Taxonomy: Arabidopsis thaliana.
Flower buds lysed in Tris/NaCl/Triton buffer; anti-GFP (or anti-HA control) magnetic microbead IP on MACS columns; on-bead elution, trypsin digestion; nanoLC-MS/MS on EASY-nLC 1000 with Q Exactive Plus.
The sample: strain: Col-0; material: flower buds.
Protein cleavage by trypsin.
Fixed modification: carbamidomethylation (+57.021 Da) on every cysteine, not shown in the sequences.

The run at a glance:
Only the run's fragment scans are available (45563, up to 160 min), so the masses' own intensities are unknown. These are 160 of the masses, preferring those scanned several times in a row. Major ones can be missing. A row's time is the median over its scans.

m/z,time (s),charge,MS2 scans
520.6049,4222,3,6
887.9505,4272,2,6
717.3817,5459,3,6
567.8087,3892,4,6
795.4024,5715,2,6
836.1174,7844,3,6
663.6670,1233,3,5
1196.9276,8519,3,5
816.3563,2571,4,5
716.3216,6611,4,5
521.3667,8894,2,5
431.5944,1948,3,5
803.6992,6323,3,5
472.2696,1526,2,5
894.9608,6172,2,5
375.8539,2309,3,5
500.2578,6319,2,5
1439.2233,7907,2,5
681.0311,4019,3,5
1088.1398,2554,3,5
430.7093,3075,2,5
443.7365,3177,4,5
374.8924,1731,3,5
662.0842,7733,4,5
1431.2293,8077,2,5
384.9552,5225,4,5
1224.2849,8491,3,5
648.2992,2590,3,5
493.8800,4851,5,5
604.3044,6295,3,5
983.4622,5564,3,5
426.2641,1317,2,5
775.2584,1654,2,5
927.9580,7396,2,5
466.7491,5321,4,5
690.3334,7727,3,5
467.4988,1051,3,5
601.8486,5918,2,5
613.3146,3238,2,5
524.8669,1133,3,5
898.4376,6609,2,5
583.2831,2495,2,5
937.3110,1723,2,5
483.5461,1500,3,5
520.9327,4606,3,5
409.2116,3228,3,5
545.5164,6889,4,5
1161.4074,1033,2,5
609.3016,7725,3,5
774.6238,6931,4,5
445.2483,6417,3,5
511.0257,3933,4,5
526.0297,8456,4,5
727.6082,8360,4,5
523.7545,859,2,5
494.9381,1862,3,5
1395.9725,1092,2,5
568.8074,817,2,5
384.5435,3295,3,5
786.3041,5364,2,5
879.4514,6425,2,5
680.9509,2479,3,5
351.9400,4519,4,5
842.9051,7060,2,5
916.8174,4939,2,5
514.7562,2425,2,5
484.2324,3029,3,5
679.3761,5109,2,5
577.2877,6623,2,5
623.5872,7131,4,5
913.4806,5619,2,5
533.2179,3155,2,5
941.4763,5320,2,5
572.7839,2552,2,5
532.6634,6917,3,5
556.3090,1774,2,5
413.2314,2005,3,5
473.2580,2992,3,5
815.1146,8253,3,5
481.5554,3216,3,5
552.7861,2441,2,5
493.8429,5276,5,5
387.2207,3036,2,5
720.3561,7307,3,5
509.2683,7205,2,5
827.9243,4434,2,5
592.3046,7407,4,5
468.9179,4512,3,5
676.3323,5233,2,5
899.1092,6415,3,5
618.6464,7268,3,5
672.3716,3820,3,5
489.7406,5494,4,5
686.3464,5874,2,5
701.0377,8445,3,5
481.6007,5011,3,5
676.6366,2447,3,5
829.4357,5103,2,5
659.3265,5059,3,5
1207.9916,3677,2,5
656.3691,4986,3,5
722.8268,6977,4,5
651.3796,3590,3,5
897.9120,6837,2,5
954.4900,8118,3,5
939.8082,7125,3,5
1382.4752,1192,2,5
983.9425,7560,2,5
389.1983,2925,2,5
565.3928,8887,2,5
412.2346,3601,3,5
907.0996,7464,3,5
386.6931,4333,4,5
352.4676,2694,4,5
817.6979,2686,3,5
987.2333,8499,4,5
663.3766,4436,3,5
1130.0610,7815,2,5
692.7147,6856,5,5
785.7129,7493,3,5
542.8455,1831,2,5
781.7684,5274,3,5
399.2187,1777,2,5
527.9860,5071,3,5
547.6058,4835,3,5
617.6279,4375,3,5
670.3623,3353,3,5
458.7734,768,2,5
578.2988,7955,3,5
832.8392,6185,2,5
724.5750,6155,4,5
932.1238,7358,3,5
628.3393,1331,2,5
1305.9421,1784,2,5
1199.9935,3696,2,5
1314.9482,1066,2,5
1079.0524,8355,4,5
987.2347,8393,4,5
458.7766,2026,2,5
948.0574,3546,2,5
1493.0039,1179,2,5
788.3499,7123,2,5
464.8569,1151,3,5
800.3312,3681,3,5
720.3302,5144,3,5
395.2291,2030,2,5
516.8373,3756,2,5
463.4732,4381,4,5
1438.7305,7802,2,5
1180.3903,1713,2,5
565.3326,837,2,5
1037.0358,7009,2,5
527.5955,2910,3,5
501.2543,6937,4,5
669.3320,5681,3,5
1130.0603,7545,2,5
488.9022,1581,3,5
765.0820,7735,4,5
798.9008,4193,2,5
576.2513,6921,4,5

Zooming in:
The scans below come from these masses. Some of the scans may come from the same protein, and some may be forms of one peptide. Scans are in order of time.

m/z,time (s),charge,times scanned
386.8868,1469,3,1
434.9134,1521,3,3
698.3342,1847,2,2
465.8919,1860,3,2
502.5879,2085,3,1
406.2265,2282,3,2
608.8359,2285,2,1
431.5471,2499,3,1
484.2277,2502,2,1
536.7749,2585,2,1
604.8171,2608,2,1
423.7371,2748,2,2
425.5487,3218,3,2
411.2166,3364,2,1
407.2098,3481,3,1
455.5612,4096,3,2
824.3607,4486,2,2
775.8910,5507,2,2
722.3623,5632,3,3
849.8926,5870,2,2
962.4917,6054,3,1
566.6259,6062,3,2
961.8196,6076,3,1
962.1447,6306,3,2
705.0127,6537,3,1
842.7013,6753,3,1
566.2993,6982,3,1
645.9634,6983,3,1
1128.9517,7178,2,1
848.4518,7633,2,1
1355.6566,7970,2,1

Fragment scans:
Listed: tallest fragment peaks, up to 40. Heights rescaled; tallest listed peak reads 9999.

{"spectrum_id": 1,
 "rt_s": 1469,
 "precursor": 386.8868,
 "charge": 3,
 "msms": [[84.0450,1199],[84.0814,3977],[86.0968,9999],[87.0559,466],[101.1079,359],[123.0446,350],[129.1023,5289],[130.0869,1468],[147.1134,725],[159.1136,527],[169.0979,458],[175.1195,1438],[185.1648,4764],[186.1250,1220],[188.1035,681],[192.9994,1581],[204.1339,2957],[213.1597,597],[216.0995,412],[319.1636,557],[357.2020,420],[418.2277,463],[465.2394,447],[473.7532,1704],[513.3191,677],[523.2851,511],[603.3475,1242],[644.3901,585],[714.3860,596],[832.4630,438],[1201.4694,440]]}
Matches:
1. LVNTQGKVDGK [0.99]
From: L-ascorbate oxidase pectinesterase-like protein pollen-specific protein-like (SKS11, Q9LJF2)
Identified fragments:
86.0968,imm. L/I
129.1023,y1-H2O
185.1648,a2
84.0814,imm. K-NH3
204.1339,y2
473.7532,y9++
130.0869,y1-NH3
603.3475,y6
186.1250,y2-H2O
84.0450,imm. Q-NH3
147.1134,y1
188.1035,internal-NT-CO
213.1597,b2
714.3860,y7-NH3
319.1636,y3
523.2851,y10++
87.0559,imm. N
418.2277,y4
465.2394,y9-NH3++
832.4630,y8
357.2020,y7-H2O++
216.0995,internal-NT
101.1079,imm. K

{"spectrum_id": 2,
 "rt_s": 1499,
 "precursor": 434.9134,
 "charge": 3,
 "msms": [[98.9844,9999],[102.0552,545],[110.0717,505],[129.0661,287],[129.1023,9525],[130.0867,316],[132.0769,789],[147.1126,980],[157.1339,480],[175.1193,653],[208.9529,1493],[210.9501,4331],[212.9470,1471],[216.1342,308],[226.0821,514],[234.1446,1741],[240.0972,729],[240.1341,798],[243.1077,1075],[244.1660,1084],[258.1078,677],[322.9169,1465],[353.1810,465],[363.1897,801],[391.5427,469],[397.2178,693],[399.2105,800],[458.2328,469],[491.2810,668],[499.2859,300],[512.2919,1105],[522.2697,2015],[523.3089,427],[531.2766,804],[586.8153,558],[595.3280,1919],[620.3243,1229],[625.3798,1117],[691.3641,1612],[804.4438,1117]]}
Matches:
1. LKEQLAEKESK [0.99]
From: COP1-interactive protein 1 (CIP1, F4JZY1)
Identified fragments:
129.1023,y1-H2O
522.2697,y9-H2O++
595.3280,y10++
234.1446,y2
691.3641,y6
620.3243,y5
804.4438,y7
147.1126,y1
531.2766,y9++
363.1897,y3
397.2178,y10+++
491.2810,y4
586.8153,y10-NH3++
102.0552,imm. E
130.0867,y1-NH3
216.1342,y2-H2O
499.2859,b4

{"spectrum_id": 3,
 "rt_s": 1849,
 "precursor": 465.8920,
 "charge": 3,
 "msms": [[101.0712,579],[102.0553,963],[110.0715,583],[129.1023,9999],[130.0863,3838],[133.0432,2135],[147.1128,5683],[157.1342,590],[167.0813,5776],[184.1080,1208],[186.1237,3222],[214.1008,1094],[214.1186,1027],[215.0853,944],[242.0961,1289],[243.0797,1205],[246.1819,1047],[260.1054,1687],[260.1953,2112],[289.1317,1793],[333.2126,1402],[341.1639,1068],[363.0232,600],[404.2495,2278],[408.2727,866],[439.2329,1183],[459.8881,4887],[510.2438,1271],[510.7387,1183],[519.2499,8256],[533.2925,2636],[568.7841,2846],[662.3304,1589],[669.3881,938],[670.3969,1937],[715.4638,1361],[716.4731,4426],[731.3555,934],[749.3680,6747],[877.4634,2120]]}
Matches:
1. QMVCKSEEASVK [0.99]
From: COP1-interactive protein 1 (CIP1, F4JZY1)
Identified fragments:
129.1023,y1-H2O
519.2499,y9++
749.3680,y7
147.1128,y1
459.8881,prec-H2O+++
130.0863,y1-NH3
568.7841,y10++
533.2925,y5
404.2495,y4
133.0432,imm. C(cam)
877.4634,y8
289.1317,internal-CK
260.1054,b2
662.3304,y6
333.2126,y3
242.0961,b2-H2O
510.2438,y9-H2O++
243.0797,b2-NH3
439.2329,y8++
510.7387,y9-NH3++
341.1639,b3-H2O
246.1819,y2
102.0553,imm. E
731.3555,y7-H2O
101.0712,a1

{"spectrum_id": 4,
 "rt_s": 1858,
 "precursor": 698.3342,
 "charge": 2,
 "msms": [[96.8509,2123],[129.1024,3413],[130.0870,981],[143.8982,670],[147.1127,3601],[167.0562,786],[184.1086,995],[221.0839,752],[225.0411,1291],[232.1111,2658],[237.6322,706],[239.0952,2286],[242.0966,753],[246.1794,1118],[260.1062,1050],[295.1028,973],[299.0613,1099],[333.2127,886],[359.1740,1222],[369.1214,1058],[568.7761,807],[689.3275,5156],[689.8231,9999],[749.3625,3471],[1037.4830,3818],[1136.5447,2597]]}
The same neutral mass as scan 3, at another charge and at about the same time. The peaks in common include that scan's b2, y1, y2, y3, y7 and y10++.
Matches:
1. QMVCKSEEASVK [0.99]
From: COP1-interactive protein 1 (CIP1, F4JZY1)
Identified fragments:
689.8231,prec-NH3++
689.3275,prec-H2O++
1037.4830,y9
147.1127,y1
749.3625,y7
129.1024,y1-H2O
232.1111,a2
1136.5447,y10
359.1740,b3
246.1794,y2
260.1062,b2
130.0870,y1-NH3
333.2127,y3
568.7761,y10++
242.0966,b2-H2O

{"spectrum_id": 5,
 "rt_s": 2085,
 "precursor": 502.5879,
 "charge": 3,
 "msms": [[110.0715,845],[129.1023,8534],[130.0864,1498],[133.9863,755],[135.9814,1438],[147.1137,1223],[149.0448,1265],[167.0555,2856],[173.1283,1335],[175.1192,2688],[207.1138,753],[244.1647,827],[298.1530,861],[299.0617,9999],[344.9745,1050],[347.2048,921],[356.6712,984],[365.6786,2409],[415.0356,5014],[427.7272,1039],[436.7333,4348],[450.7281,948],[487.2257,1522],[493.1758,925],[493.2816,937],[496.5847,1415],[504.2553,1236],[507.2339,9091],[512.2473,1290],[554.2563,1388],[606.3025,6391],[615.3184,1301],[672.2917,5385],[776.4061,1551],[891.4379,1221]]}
Matches:
1. GRDASKDGLVCTAR [0.99]
From: Delta(24)-sterol reductase (DIM, Q39085)
Identified fragments:
507.2339,y4
606.3025,y5
175.1192,y1
365.6786,b7++
776.4061,y7
487.2257,b5
496.5847,prec-H2O+++
615.3184,b6
891.4379,y8
356.6712,b7-H2O++
450.7281,b9++
347.2048,y3

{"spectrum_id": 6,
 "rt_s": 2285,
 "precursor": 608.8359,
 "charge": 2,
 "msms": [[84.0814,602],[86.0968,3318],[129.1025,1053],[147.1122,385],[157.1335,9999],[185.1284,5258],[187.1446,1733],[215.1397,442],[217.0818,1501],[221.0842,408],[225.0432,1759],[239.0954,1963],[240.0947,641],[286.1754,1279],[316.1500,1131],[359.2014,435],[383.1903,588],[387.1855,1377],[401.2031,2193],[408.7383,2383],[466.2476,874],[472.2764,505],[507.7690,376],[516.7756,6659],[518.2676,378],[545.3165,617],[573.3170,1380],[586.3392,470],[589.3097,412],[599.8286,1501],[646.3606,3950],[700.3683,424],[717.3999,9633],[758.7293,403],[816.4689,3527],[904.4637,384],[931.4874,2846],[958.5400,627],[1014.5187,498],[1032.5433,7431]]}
Matches:
1. AITDVATNQRK [0.99]
From: Translocase of chloroplast 33, chloroplastic (TOC33, O23680)
Identified fragments:
157.1335,a2
717.3999,y6
1032.5433,y9
516.7756,y9++
185.1284,b2
646.3606,y5
816.4689,y7
86.0968,imm. L/I
931.4874,y8
408.7383,y7++
401.2031,b4
187.1446,internal-IT-CO
217.0818,internal-TD
599.8286,prec-H2O++
573.3170,y10++
387.1855,internal-TDVA
286.1754,b3
316.1500,internal-TDV
129.1025,y1-H2O
466.2476,y8++
545.3165,y4
84.0814,imm. K-NH3
383.1903,b4-H2O
215.1397,internal-IT
359.2014,y6++
700.3683,y6-NH3
147.1122,y1
507.7690,y9-H2O++

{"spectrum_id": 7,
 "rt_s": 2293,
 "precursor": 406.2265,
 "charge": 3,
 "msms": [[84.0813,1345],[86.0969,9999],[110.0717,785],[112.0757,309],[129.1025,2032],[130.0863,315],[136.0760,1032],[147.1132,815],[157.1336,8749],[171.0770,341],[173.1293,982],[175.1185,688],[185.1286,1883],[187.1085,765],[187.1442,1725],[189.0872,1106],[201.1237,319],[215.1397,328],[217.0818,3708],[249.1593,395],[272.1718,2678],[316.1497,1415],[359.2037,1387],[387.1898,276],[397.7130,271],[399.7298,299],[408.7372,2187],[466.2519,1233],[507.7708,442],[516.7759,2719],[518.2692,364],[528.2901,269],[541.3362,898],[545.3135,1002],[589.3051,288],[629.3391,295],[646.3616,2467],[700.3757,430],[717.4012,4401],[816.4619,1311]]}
The same neutral mass as scan 6, at another charge and at about the same time. Recurring here: scan 6's y4, y5, y6, y6++, y7, y7++, y8++ and y9++.
Matches:
1. AITDVATNQRK [0.99]
From: Translocase of chloroplast 33, chloroplastic (TOC33, O23680)
Identified fragments:
86.0969,imm. L/I
157.1336,a2
717.4012,y6
217.0818,internal-TD
516.7759,y9++
646.3616,y5
408.7372,y7++
129.1025,y1-H2O
185.1286,b2
187.1442,internal-IT-CO
316.1497,internal-TDV
359.2037,y6++
84.0813,imm. K-NH3
816.4619,y7
466.2519,y8++
189.0872,internal-TD-CO
545.3135,y4
147.1132,y1
507.7708,y9-H2O++
700.3757,y6-NH3
215.1397,internal-IT
130.0863,y1-NH3
399.7298,y7-H2O++
629.3391,y5-NH3
387.1898,internal-TDVA
528.2901,y4-NH3

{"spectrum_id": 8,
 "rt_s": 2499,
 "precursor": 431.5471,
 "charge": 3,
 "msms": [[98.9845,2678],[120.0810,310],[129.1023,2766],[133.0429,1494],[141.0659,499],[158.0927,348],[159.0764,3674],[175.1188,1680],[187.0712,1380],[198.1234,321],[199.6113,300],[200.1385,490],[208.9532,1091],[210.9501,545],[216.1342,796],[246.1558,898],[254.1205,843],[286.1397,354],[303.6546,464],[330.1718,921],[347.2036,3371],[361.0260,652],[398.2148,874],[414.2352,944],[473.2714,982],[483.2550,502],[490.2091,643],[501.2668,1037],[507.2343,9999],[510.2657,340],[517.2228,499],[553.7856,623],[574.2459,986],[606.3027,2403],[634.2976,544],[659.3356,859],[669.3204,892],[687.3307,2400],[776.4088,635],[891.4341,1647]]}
Relative to scan 5, the neutral mass is about 213.12 Da lighter. Shared peaks include scan 5's y1, y3, y4, y5, y7 and y8.
Matches:
1. DASKDGLVCTAR [0.99]
From: Delta(24)-sterol reductase (DIM, Q39085)
Identified fragments:
507.2343,y4
159.0764,a2
347.2036,y3
606.3027,y5
687.3307,b7
175.1188,y1
891.4341,y8
133.0429,imm. C(cam)
187.0712,b2
501.2668,y9-H2O++
574.2459,b6
414.2352,internal-KDGL
246.1558,y2
669.3204,b7-H2O
659.3356,a7
254.1205,y4++
216.1342,internal-SK
490.2091,y4-NH3
776.4088,y7
553.7856,y10++
517.2228,b5
303.6546,y5++
286.1397,internal-DGL
158.0927,y1-NH3
510.2657,y9++
198.1234,internal-SK-H2O

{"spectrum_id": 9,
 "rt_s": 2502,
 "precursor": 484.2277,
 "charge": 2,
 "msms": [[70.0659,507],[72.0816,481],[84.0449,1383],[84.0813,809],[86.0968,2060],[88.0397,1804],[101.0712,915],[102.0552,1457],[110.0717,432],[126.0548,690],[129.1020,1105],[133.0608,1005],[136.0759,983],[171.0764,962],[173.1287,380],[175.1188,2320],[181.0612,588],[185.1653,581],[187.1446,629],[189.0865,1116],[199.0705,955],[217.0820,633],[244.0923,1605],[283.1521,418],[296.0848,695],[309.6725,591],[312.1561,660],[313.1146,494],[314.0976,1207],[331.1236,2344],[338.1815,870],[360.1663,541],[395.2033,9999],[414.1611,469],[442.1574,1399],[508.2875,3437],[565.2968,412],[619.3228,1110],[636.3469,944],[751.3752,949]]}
Matches:
1. ESDQIGYR [0.99]
From: Sulfite exporter TauE/SafE family protein 3 (At2g25737, Q8L7A0)
Identified fragments:
395.2033,y3
508.2875,y4
331.1236,internal-SDQ
175.1188,y1
86.0968,imm. L/I
88.0397,imm. D
244.0923,internal-DQ
102.0552,a1
442.1574,b4-H2O
84.0449,imm. E-H2O
314.0976,b3-H2O
189.0865,a2
619.3228,y5-NH3
136.0759,imm. Y
199.0705,b2-H2O
751.3752,y6
636.3469,y5
101.0712,imm. Q
338.1815,y2
217.0820,b2
313.1146,internal-SDQ-H2O

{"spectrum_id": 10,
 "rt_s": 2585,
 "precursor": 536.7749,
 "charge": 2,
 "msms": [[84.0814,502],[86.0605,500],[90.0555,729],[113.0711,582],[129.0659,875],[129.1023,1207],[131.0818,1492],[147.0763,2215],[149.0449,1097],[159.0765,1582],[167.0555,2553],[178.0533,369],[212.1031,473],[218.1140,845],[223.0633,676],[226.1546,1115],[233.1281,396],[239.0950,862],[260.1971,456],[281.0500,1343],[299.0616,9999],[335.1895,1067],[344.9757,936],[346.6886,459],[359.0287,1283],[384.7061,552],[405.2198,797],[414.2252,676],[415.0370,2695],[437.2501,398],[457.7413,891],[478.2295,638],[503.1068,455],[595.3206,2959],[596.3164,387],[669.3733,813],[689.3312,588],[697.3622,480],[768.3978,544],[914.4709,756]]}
Matches:
1. GTPKPNPYAGA [0.99]
From: L-ascorbate oxidase pectinesterase-like protein pollen-specific protein-like (SKS11, Q9LJF2)
Identified fragments:
595.3206,b6
147.0763,y2
159.0765,b2
131.0818,a2
457.7413,y9++
129.0659,y2-H2O
218.1140,y3
914.4709,y9
90.0555,y1
478.2295,y5
689.3312,y7
84.0814,imm. K-NH3
346.6886,b7++
437.2501,internal-PKPN

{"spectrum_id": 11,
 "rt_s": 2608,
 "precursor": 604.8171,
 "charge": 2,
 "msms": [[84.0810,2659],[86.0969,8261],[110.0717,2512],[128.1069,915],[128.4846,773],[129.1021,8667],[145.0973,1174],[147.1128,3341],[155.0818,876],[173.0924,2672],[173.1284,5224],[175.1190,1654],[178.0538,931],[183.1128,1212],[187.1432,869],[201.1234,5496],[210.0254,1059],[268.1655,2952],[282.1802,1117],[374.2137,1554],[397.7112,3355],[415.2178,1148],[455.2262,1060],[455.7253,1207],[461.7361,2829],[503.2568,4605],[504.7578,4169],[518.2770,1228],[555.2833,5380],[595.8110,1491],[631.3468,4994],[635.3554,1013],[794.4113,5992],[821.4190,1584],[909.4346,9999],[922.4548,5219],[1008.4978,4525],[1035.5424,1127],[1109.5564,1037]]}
Matches:
1. VTVDYKEAQR [0.99]
From: COP1-interactive protein 1 (CIP1, F4JZY1)
Identified fragments:
909.4346,y7
794.4113,y6
201.1234,b2
555.2833,y9++
173.1284,a2
631.3468,y5
503.2568,y4
1008.4978,y8
504.7578,y8++
397.7112,y6++
84.0810,imm. K-NH3
175.1190,y1
374.2137,y3
595.8110,prec-H2O++
183.1128,b2-H2O
455.7253,y7++ isotope
415.2178,b4
282.1802,b3-H2O
455.2262,y7++
1109.5564,y9

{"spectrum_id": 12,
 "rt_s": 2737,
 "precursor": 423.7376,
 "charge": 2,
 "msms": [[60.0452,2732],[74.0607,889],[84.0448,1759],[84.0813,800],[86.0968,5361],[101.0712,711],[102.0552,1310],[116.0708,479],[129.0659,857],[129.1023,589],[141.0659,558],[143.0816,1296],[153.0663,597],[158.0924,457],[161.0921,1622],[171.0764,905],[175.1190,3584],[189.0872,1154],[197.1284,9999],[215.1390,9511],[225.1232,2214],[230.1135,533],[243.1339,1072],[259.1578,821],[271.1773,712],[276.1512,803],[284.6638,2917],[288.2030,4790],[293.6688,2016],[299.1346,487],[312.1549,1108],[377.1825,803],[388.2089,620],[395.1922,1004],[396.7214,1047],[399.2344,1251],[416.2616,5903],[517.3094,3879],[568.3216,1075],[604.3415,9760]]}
Matches:
1. ELSTQLR [0.99]
From: COP1-interactive protein 1 (CIP1, F4JZY1)
Identified fragments:
604.3415,y5
215.1390,a2
416.2616,y3
86.0968,imm. L/I
288.2030,y2
517.3094,y4
175.1190,y1
60.0452,imm. S
225.1232,b2-H2O
293.6688,y5-H2O++
84.0448,imm. E-H2O
161.0921,internal-ST-CO
102.0552,a1
399.2344,y3-NH3
189.0872,internal-ST
312.1549,b3-H2O
243.1339,b2
171.0764,internal-ST-H2O
74.0607,imm. T
259.1578,y4++
271.1773,y2-NH3
101.0712,imm. Q
230.1135,internal-TQ
158.0924,y1-NH3

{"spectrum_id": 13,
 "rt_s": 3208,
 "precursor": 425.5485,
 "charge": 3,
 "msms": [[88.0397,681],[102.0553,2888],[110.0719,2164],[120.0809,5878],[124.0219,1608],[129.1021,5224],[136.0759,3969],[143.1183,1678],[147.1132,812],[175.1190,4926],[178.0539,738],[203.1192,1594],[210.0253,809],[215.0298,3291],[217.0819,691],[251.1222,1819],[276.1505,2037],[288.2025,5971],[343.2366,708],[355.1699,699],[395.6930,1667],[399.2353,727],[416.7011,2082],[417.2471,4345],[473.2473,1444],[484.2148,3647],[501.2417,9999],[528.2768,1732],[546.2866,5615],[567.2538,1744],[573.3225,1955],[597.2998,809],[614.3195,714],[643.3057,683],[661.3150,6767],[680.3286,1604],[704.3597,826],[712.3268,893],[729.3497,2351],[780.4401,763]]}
Matches:
1. QRSELDEELR [0.99]
From: COP1-interactive protein 1 (CIP1, F4JZY1)
Identified fragments:
501.2417,b4
661.3150,y5
288.2025,y2
546.2866,y4
175.1190,y1
417.2471,y3
484.2148,b4-NH3
102.0553,imm. E
729.3497,b6
251.1222,b4++
528.2768,y4-H2O
473.2473,a4
712.3268,b6-NH3
597.2998,b5-NH3
399.2353,y3-H2O
614.3195,b5
355.1699,b3-NH3
217.0819,internal-SE
643.3057,y5-H2O
88.0397,imm. D

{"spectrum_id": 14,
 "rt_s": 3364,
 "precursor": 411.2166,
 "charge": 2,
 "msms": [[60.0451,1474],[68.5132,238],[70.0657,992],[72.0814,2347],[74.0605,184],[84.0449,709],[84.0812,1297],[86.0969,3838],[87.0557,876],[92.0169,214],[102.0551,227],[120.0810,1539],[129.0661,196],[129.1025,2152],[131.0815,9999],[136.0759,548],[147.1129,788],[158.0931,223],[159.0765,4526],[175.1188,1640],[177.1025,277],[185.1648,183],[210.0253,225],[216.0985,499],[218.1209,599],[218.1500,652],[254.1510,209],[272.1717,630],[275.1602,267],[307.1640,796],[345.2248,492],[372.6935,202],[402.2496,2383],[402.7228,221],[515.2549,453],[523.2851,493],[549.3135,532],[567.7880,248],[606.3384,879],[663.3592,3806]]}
Matches:
1. SAGGFGGLR [0.99]
From: L-ascorbate oxidase pectinesterase-like protein pollen-specific protein-like (SKS11, Q9LJF2)
Identified fragments:
131.0815,a2
159.0765,b2
86.0969,imm. L/I
663.3592,y7
402.2496,y4
175.1188,y1
120.0810,imm. F
60.0451,a1
606.3384,y6
549.3135,y5
216.0985,b3
345.2248,y3
275.1602,y5++
158.0931,y1-NH3
129.0661,internal-AG

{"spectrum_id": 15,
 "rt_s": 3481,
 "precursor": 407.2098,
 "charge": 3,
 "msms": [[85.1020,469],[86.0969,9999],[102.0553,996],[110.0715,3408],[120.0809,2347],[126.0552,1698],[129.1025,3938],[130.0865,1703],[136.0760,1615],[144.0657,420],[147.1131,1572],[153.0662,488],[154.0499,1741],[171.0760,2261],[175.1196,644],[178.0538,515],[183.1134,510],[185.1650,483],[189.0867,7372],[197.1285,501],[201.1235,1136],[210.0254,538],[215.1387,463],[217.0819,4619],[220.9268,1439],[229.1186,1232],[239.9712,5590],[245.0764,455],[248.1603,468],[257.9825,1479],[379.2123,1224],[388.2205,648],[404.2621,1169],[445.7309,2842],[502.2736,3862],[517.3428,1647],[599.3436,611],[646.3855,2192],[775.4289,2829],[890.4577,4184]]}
Matches:
1. SELDEELRTK [0.99]
From: COP1-interactive protein 1 (CIP1, F4JZY1)
Identified fragments:
86.0969,imm. L/I
189.0867,a2
217.0819,b2
890.4577,y7
129.1025,y1-H2O
502.2736,y8++
445.7309,y7++
775.4289,y6
646.3855,y5
130.0865,y1-NH3
517.3428,y4
147.1131,y1
229.1186,internal-LD
379.2123,y6-H2O++
404.2621,y3
201.1235,internal-LD-CO
102.0553,imm. E
388.2205,y6++
248.1603,y2
245.0764,internal-DE

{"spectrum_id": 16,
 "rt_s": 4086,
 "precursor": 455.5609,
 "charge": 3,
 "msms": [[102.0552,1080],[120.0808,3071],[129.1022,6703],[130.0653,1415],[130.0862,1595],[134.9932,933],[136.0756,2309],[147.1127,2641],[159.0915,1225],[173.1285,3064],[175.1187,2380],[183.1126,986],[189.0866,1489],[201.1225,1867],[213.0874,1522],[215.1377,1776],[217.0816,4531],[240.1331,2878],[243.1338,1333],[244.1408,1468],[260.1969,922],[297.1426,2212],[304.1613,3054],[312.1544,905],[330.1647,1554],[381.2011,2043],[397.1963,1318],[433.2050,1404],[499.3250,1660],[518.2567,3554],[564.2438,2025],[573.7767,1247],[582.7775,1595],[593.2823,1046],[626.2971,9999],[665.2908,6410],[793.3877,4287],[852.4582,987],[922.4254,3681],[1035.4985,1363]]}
Matches:
1. ISELEKTMEER [0.99]
From: COP1-interactive protein 1 (CIP1, F4JZY1)
Identified fragments:
626.2971,y10++
665.2908,y5
217.0816,internal-SE
793.3877,y6
922.4254,y7
518.2567,y8++
173.1285,a2
304.1613,y2
175.1187,y1
564.2438,y4
201.1225,b2
215.1377,internal-EL-CO
582.7775,y9++
330.1647,b3
189.0866,internal-SE-CO
433.2050,y3
243.1338,internal-EL
397.1963,y6++
573.7767,y9-H2O++
102.0552,imm. E
183.1126,b2-H2O
312.1544,b3-H2O

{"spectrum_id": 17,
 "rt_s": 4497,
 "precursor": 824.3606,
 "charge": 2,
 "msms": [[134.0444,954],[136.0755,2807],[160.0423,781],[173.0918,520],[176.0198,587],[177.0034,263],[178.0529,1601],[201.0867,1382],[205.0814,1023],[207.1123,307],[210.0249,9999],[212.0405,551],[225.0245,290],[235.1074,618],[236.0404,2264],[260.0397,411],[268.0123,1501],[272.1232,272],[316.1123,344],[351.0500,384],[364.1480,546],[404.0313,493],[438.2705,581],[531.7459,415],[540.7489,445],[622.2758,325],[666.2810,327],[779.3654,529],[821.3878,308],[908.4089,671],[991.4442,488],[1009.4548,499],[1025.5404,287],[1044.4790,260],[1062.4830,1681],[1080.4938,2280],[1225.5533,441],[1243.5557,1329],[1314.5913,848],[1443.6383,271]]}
Matches:
1. EAEQAHLETAYAEAD [0.99]
From: Delta(24)-sterol reductase (DIM, Q39085)
Identified fragments:
136.0755,imm. Y
1080.4938,b10
1062.4830,b10-H2O
201.0867,b2
1243.5557,b11
205.0814,y2
134.0444,y1
1314.5913,b12
908.4089,b8
235.1074,internal-AY
364.1480,internal-YAE
779.3654,b7
173.0918,a2
1009.4548,b9
991.4442,b9-H2O
540.7489,b10++
1225.5533,b11-H2O
531.7459,b10-H2O++
316.1123,y3-H2O
666.2810,b6
622.2758,b11++
207.1123,internal-AY-CO
272.1232,internal-AEA
1443.6383,b13

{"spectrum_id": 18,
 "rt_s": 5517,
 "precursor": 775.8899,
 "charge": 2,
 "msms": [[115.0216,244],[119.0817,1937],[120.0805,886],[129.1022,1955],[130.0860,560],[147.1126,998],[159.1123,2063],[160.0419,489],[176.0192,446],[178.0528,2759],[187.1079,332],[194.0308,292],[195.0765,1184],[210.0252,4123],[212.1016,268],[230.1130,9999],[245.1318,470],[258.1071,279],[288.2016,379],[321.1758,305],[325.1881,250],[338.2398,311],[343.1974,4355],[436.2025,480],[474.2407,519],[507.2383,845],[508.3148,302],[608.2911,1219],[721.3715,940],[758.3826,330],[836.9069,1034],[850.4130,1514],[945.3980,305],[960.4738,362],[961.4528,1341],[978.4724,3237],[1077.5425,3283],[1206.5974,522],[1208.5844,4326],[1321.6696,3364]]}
Matches:
1. TQIMVQELTADSSK [0.99]
From: COP1-interactive protein 1 (CIP1, F4JZY1)
Identified fragments:
230.1130,b2
343.1974,b3
1208.5844,y11
1321.6696,y12
1077.5425,y10
978.4724,y9
129.1022,y1-H2O
850.4130,y8
961.4528,y9-NH3
608.2911,y6
147.1126,y1
721.3715,y7
507.2383,y5
130.0860,y1-NH3
474.2407,b4
436.2025,y4
245.1318,internal-IM
321.1758,y3
258.1071,internal-QE
212.1016,b2-H2O
325.1881,b3-H2O

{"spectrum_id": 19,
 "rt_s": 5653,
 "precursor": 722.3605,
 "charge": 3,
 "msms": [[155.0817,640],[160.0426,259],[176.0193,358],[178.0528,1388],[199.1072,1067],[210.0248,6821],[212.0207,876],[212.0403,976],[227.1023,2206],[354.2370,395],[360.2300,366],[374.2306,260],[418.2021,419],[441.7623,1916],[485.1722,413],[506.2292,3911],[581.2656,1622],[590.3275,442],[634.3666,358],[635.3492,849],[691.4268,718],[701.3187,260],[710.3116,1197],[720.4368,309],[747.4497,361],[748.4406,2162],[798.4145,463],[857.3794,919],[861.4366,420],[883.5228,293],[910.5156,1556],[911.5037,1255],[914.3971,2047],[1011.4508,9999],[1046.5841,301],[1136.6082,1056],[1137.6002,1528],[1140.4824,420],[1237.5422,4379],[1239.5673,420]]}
Matches:
1. QPIKGQIYPEPGFEYENR [0.90]
From: Delta(24)-sterol reductase (DIM, Q39085)
Identified fragments:
1011.4508,y8
1237.5422,y10
506.2292,y8++
227.1023,internal-PE
748.4406,b7-NH3
914.3971,y7
581.2656,y4
910.5156,b8-H2O
1137.6002,b10-NH3
911.5037,b8-NH3
710.3116,y5
199.1072,internal-PE-CO
1136.6082,b10-H2O
857.3794,y6
635.3492,b6-NH3
155.0817,internal-PG
1140.4824,y9
418.2021,y3
747.4497,b7-H2O
634.3666,b6-H2O
374.2306,b7-H2O++

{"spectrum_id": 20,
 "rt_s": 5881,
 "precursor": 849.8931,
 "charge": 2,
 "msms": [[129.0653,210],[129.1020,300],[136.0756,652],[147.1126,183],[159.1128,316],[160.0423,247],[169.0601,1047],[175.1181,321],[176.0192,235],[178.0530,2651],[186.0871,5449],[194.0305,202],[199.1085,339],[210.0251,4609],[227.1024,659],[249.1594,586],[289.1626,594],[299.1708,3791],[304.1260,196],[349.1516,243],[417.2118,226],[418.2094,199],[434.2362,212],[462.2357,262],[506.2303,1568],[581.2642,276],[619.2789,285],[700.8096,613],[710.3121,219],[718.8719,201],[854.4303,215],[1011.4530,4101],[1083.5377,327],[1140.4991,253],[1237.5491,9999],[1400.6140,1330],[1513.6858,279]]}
Against scan 19, the neutral mass is about 466.29 Da lighter. Recurring here: that scan's y3, y4, y5, y8, y8++, y9 and y10.
Matches:
1. GQIYPEPGFEYENR [0.99]
From: Delta(24)-sterol reductase (DIM, Q39085)
Identified fragments:
1237.5491,y10
186.0871,b2
1011.4530,y8
299.1708,b3
506.2303,y8++
1400.6140,y11
169.0601,b2-NH3
227.1024,internal-PE
136.0756,imm. Y
700.8096,y11++
289.1626,y2
199.1085,internal-PE-CO
175.1181,y1
619.2789,y10++
1513.6858,y12
581.2642,y4
462.2357,b4
1140.4991,y9
710.3121,y5
418.2094,y3

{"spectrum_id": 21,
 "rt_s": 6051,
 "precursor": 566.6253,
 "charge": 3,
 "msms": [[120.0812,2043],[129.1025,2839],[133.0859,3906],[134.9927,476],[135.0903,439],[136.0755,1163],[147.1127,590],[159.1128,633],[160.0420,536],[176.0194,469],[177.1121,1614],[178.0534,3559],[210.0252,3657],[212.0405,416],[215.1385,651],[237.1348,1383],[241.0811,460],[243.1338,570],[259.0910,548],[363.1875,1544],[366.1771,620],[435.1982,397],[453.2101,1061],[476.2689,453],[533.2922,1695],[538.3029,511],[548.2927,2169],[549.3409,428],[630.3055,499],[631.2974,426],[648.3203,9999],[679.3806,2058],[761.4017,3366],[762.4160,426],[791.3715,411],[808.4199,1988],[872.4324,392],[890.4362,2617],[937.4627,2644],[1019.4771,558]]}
Matches:
1. VHESILEEIN(+0.98)GLSEK [0.99]
From: COP1-interactive protein 1 (CIP1, F4JZY1)
Identified fragments:
648.3203,y6
761.4017,y7
129.1025,y1-H2O
937.4627,b8
679.3806,b6
808.4199,b7
533.2922,y5
363.1875,y3
237.1348,b2
453.2101,b4
215.1385,internal-LE-CO
366.1771,b3
147.1127,y1
243.1338,internal-LE
259.0910,internal-EE
630.3055,y6-H2O
241.0811,internal-EE-H2O
476.2689,y4
631.2974,y6-NH3
435.1982,b4-H2O
872.4324,y8-H2O

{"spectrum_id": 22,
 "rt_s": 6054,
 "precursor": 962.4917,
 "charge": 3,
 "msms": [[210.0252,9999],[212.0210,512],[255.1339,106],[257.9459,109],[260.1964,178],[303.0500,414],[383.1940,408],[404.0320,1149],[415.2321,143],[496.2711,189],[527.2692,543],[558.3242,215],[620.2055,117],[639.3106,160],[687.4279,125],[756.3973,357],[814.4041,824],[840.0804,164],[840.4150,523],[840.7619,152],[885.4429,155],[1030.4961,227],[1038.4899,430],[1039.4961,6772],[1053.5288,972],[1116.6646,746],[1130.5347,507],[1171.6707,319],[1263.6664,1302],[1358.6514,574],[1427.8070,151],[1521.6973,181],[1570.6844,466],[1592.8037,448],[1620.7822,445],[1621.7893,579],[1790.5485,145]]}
Matches:
1. RLESNGVSGTEVEYVPLPAAPSTNPGNK selected as M+2 [0.90]
From: Sulfite exporter TauE/SafE family protein 3 (At2g25737, Q8L7A0)
Identified fragments:
1263.6664,y13
1053.5288,y11
814.4041,y8
1621.7893,b15 isotope
1358.6514,b13
527.2692,y11++
1130.5347,b11
1620.7822,b15
756.3973,b7
885.4429,y9
415.2321,y4

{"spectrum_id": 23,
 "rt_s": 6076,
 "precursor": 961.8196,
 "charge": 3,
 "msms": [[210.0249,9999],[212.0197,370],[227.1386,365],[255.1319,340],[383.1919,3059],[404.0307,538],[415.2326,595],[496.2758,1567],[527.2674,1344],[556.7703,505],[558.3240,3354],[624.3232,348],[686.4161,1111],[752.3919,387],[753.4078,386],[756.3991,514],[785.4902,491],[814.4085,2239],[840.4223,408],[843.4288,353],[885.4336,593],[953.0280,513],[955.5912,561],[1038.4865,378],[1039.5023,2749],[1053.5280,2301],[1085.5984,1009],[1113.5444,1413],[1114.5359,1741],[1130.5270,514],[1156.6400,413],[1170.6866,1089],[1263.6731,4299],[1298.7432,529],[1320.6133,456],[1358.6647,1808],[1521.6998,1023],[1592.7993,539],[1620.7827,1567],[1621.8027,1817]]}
Matches:
1. RLESNGVSGTEVEYVPLPAAPSTNPGNK [0.90]
From: Sulfite exporter TauE/SafE family protein 3 (At2g25737, Q8L7A0)
Identified fragments:
1263.6731,y13
1053.5280,y11
814.4085,y8
1358.6647,b13
1620.7827,b15
527.2674,y11++
1521.6998,b14
415.2326,y4
885.4336,y9
756.3991,b7
1130.5270,b11
556.7703,b11-H2O++
843.4288,b8

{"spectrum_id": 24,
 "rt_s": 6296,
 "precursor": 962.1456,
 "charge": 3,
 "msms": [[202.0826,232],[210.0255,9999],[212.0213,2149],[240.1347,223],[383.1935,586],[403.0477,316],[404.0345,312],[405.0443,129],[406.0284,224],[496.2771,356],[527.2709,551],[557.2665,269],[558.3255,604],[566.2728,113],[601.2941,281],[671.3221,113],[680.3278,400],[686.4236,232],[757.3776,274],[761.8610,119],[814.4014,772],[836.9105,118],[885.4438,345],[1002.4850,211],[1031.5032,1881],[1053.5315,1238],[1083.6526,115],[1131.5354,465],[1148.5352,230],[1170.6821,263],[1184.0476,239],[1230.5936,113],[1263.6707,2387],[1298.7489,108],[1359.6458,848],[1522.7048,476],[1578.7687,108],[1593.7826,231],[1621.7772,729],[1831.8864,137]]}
Relative to scan 23, the neutral mass is about 0.98 Da heavier. Recurring here: that scan's y8, y9, y11, y11++ and y13. Moved by the same mass: that scan's b7 to 757.3776, b13 to 1359.6458, b14 to 1522.7048, b15 to 1621.7772.
Matches:
1. RLESN(+0.98)GVSGTEVEYVPLPAAPSTNPGNK [0.85]
From: Sulfite exporter TauE/SafE family protein 3 (At2g25737, Q8L7A0)
Identified fragments:
1263.6707,y13
1053.5315,y11
1359.6458,b13
814.4014,y8
1621.7772,b15
527.2709,y11++
1522.7048,b14
1131.5354,b11
680.3278,b13++
885.4438,y9
601.2941,b5
757.3776,b7
557.2665,b11-H2O++
1593.7826,a15
240.1347,internal-PAA
1002.4850,b10
1831.8864,b17
761.8610,b14++
566.2728,b11++
671.3221,b13-H2O++
1230.5936,b12

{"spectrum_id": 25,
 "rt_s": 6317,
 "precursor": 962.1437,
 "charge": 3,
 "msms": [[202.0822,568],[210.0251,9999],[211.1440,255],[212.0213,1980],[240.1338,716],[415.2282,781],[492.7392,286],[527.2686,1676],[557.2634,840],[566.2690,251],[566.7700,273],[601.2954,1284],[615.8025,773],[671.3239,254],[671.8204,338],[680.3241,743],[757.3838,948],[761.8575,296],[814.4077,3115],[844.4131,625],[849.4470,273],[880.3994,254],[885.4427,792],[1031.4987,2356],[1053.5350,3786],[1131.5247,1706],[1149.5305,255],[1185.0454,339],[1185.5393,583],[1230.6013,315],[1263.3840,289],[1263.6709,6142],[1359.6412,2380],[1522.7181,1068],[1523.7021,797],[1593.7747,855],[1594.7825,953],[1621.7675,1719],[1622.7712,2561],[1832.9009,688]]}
Same precursor as scan 24 and at about the same time. The peaks in common include that scan's b14, b14++, b15, y8, y9, y11, y11++ and y13.
Matches:
1. RLESN(+0.98)GVSGTEVEYVPLPAAPSTNPGNK [0.85]
From: Sulfite exporter TauE/SafE family protein 3 (At2g25737, Q8L7A0)
Identified fragments:
1263.6709,y13
1053.5350,y11
814.4077,y8
1622.7712,b15 isotope
1359.6412,b13
1621.7675,b15
1131.5247,b11
527.2686,y11++
601.2954,b5
1522.7181,b14
1594.7825,a15 isotope
757.3838,b7
1593.7747,a15
557.2634,b11-H2O++
885.4427,y9
415.2282,y4
615.8025,b12++
680.3241,b13++
240.1338,internal-PAA
844.4131,b8
671.8204,b13-H2O++ isotope
1230.6013,b12
761.8575,b14++
492.7392,b10-H2O++
566.7700,b11++ isotope
211.1440,internal-PL
671.3239,b13-H2O++
566.2690,b11++

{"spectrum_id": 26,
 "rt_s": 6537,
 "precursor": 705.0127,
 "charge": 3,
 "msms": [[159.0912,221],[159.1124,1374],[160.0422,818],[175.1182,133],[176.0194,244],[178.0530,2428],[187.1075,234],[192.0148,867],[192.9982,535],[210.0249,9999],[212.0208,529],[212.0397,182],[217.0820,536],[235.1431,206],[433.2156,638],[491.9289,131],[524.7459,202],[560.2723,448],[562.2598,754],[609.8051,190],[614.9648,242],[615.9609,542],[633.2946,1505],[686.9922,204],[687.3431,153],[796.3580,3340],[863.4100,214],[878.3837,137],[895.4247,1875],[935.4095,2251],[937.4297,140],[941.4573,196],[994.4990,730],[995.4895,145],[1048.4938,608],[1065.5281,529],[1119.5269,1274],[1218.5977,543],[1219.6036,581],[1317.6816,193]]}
Matches:
1. KQEFEDSAIAVVYAENSGR [0.99]
From: Translocase of chloroplast 33, chloroplastic (TOC33, O23680)
Identified fragments:
796.3580,y7
935.4095,b8
895.4247,y8
633.2946,y6
1119.5269,b10
562.2598,y5
994.4990,y9
433.2156,y4
1048.4938,b9
1219.6036,b11 isotope
1218.5977,b11
1065.5281,y10
560.2723,b10++
524.7459,b9++
941.4573,b17++
1317.6816,b12
609.8051,b11++
878.3837,y8-NH3
175.1182,y1

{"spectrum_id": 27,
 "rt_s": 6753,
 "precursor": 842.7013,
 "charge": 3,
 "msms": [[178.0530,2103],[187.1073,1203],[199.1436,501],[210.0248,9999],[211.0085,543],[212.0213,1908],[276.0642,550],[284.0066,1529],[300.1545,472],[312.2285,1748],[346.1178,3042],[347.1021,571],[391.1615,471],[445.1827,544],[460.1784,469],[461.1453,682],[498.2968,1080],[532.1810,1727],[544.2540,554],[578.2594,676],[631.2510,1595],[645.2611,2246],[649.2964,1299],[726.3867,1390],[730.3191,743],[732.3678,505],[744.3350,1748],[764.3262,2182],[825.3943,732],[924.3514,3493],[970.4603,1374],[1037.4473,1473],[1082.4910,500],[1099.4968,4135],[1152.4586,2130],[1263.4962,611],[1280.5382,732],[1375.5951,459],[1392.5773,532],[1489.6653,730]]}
Matches:
1. IRGADNVDEEFQDLCDACEAAK [0.90]
From: Sugar transport protein 9 (STP9, Q9SX48)
Identified fragments:
1099.4968,b10
924.3514,y8
764.3262,y7
1152.4586,y10
1037.4473,y9
726.3867,b7
970.4603,b9
649.2964,y6
1280.5382,y11
1489.6653,b13
578.2594,y5
1263.4962,y11-NH3
347.1021,internal-CDA
1082.4910,b10-NH3
391.1615,internal-FQD

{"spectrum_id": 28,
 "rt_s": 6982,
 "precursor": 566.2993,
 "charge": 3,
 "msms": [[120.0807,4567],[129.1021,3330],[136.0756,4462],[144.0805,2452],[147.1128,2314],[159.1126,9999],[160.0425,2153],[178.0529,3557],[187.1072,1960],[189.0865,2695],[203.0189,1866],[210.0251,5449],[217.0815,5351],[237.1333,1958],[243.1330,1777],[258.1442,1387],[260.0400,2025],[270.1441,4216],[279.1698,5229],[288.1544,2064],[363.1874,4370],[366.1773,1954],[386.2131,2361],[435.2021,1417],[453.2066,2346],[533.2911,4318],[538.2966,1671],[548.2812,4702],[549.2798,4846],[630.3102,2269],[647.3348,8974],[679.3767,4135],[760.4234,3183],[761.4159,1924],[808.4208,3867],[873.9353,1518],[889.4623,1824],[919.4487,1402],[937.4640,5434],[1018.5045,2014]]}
Compared with scan 21, this peptide measures about 0.98 Da lighter. The peaks in common include that scan's b3, b4, b6, b7, b8, y1, y3 and y5. Moved by the same mass: scan 21's y6 to 647.3348, y7 to 760.4234.
Matches:
1. VHESILEEINGLSEK [0.99]
From: COP1-interactive protein 1 (CIP1, F4JZY1)
Identified fragments:
647.3348,y6
937.4640,b8
217.0815,internal-ES
548.2812,b5-H2O
363.1874,y3
533.2911,y5
679.3767,b6
808.4208,b7
129.1021,y1-H2O
760.4234,y7
189.0865,internal-ES-CO
453.2066,b4
147.1128,y1
630.3102,y6-NH3
1018.5045,y9
237.1333,b2
366.1773,b3
889.4623,y8
243.1330,internal-LE
435.2021,b4-H2O
919.4487,b8-H2O
258.1442,y2-H2O

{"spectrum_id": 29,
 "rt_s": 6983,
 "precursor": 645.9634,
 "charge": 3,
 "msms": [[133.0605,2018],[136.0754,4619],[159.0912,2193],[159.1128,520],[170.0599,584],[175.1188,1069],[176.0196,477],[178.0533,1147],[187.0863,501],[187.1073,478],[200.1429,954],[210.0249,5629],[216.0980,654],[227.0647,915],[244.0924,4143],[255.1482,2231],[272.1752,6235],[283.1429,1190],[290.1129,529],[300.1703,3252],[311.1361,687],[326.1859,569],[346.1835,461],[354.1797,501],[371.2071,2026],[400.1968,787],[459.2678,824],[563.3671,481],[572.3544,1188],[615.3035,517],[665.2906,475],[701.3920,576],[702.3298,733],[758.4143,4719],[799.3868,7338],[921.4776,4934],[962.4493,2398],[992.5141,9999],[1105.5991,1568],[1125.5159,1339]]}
Matches:
1. DQIGSYFYYPSTAMHR [0.90]
From: L-ascorbate oxidase pectinesterase-like protein pollen-specific protein-like (SKS11, Q9LJF2)
Identified fragments:
799.3868,y7
136.0754,imm. Y
244.0924,b2
962.4493,y8
1125.5159,y9
175.1188,y1
227.0647,b2-NH3
400.1968,y7++
702.3298,y6
216.0980,a2
615.3035,y5

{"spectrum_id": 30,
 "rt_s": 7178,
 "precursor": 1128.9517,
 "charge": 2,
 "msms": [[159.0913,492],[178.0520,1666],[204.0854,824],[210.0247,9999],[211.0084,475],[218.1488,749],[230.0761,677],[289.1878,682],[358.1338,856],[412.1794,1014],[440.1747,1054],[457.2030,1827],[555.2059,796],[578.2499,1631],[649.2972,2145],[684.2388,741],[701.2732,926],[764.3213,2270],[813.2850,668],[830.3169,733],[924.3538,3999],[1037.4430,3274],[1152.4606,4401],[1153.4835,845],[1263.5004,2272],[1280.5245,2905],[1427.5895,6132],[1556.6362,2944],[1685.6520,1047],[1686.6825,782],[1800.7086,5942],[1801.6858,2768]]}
Relative to scan 27, the neutral mass is about 269.19 Da lighter. The peaks in common include scan 27's y5, y6, y7, y8, y9, y10 and y11. Shifted by that mass: that scan's b7 to 457.2030 (b5 here), b9 to 701.2732 (b7 here), b10 to 830.3169 (b8 here).
Matches:
1. GADNVDEEFQDLCDACEAAK [0.99]
From: Sugar transport protein 9 (STP9, Q9SX48)
Identified fragments:
1427.5895,y12
1800.7086,y15
1152.4606,y10
924.3538,y8
1037.4430,y9
1556.6362,y13
1280.5245,y11
1263.5004,y11-NH3
764.3213,y7
649.2972,y6
457.2030,b5
578.2499,y5
440.1747,b5-NH3
1685.6520,y14
701.2732,b7
358.1338,b4
555.2059,b6-NH3
218.1488,y2
684.2388,b7-NH3
830.3169,b8
289.1878,y3
230.0761,internal-DN
813.2850,b8-NH3

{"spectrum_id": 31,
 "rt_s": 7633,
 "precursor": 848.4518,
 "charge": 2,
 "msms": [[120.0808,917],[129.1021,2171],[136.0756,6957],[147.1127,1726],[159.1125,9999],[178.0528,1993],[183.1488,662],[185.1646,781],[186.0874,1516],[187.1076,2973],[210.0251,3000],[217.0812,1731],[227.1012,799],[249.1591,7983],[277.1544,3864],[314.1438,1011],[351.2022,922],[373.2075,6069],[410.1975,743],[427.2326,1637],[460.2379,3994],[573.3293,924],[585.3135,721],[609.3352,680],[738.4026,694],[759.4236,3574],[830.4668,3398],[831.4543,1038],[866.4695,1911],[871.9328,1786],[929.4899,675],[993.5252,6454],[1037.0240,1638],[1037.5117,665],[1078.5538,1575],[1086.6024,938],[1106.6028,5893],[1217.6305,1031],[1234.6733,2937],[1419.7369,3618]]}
Matches:
1. YLGQQLYASVLSPEK [0.99]
From: L-ascorbate oxidase pectinesterase-like protein pollen-specific protein-like (SKS11, Q9LJF2)
Identified fragments:
159.1125,internal-SV-CO
249.1591,a2
136.0756,imm. Y
993.5252,y9
373.2075,y3
1106.6028,y10
460.2379,y4
277.1544,b2
1419.7369,y13
759.4236,y7
830.4668,y8
187.1076,internal-SV
1234.6733,y11
129.1021,y1-H2O
147.1127,y1
427.2326,internal-LGQQ
186.0874,internal-GQ
1217.6305,y11-NH3
314.1438,internal-GQQ
573.3293,y5
227.1012,internal-PE
609.3352,y11-NH3++

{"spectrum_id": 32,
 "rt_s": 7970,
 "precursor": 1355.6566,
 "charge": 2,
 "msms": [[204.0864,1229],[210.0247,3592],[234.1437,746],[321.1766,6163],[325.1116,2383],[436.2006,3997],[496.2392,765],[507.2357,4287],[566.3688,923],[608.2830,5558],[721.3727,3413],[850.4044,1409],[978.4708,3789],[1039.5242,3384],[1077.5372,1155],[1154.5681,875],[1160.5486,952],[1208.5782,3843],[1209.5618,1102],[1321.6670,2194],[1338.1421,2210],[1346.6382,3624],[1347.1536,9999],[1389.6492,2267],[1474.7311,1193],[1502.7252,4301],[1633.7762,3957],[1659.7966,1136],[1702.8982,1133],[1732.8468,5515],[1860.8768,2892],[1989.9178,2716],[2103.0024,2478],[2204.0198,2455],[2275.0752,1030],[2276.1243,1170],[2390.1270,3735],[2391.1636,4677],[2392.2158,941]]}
Against scan 18, the neutral mass is about 1159.53 Da heavier. Recurring here: scan 18's y5, y6, y7, y8, y9, y10, y11 and y12. Shifted by that mass: scan 18's b2 to 1389.6492 (b12 here), b3 to 1502.7252 (b13 here), b4 to 1633.7762 (b14 here).
Matches:
1. ISETSDELERTQIMVQELTADSSK [0.99]
From: COP1-interactive protein 1 (CIP1, F4JZY1)
Identified fragments:
1347.1536,prec-NH3++
321.1766,y3
608.2830,y6
1732.8468,b15
1502.7252,b13
507.2357,y5
436.2006,y4
1633.7762,b14
1208.5782,y11
978.4708,y9
2390.1270,b21
1346.6382,prec-H2O++
721.3727,y7
1039.5242,y18++
1860.8768,b16
1989.9178,b17
2103.0024,b18
1389.6492,b12
1321.6670,y12
850.4044,y8
1474.7311,a13
1077.5372,y10
2275.0752,b20
1160.5486,b10
234.1437,y2

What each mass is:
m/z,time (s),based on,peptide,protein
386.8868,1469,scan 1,LVNTQGKVDGK,SKS11
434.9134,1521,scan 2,LKEQLAEKESK,CIP1
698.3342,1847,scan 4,QMVCKSEEASVK,CIP1
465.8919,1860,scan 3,QMVCKSEEASVK,CIP1
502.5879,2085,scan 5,GRDASKDGLVCTAR,DIM
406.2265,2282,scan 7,AITDVATNQRK,TOC33
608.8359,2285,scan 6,AITDVATNQRK,TOC33
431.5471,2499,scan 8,DASKDGLVCTAR,DIM
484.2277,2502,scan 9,ESDQIGYR,At2g25737
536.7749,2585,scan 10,GTPKPNPYAGA,SKS11
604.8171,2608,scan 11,VTVDYKEAQR,CIP1
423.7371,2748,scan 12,ELSTQLR,CIP1
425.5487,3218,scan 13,QRSELDEELR,CIP1
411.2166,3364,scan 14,SAGGFGGLR,SKS11
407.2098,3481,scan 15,SELDEELRTK,CIP1
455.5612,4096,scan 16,ISELEKTMEER,CIP1
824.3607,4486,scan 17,EAEQAHLETAYAEAD,DIM
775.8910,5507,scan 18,TQIMVQELTADSSK,CIP1
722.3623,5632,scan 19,QPIKGQIYPEPGFEYENR,DIM
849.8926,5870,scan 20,GQIYPEPGFEYENR,DIM
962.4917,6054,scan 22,RLESNGVSGTEVEYVPLPAAPSTNPGNK selected as M+2,At2g25737
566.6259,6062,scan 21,VHESILEEIN(+0.98)GLSEK,CIP1
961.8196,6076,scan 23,RLESNGVSGTEVEYVPLPAAPSTNPGNK,At2g25737
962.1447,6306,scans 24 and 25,RLESN(+0.98)GVSGTEVEYVPLPAAPSTNPGNK,At2g25737
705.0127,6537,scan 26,KQEFEDSAIAVVYAENSGR,TOC33
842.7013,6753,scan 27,IRGADNVDEEFQDLCDACEAAK,STP9
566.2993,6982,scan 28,VHESILEEINGLSEK,CIP1
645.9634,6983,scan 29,DQIGSYFYYPSTAMHR,SKS11
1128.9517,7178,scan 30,GADNVDEEFQDLCDACEAAK,STP9
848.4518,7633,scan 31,YLGQQLYASVLSPEK,SKS11
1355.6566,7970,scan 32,ISETSDELERTQIMVQELTADSSK,CIP1

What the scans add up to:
- Scans 1, 10, 14, 29 and 31: 5 peptides of L-ascorbate oxidase pectinesterase-like protein pollen-specific protein-like (SKS11, Q9LJF2). These scans cover residues 119-143, 357-367, 510-524 and 544-554 of its 554 residues.
- Scans 2, 3, 4, 11, 12, 13, 15, 16, 18, 21, 28 and 32: 10 peptides of COP1-interactive protein 1 (CIP1, F4JZY1). These scans cover residues 939-945, 979-1013, 1077-1087, 1136-1147, 1203-1217, 1231-1242 and 1340-1349 of its 1586 residues.
- Scans 5, 8, 17, 19 and 20: 5 peptides of Delta(24)-sterol reductase (DIM, Q39085). These scans cover residues 76-89, 428-445 and 547-561 of its 561 residues.
- Scans 6, 7 and 26: 2 peptides of Translocase of chloroplast 33, chloroplastic (TOC33, O23680). These scans cover residues 194-212 and 236-246 of its 297 residues.
- Scans 9, 22, 23, 24 and 25: 2 peptides of Sulfite exporter TauE/SafE family protein 3 (At2g25737, Q8L7A0). These scans cover residues 61-68 and 219-246 of its 476 residues.
- Scans 27 and 30: 2 peptides of Sugar transport protein 9 (STP9, Q9SX48). These scans cover residues 246-267 of its 517 residues.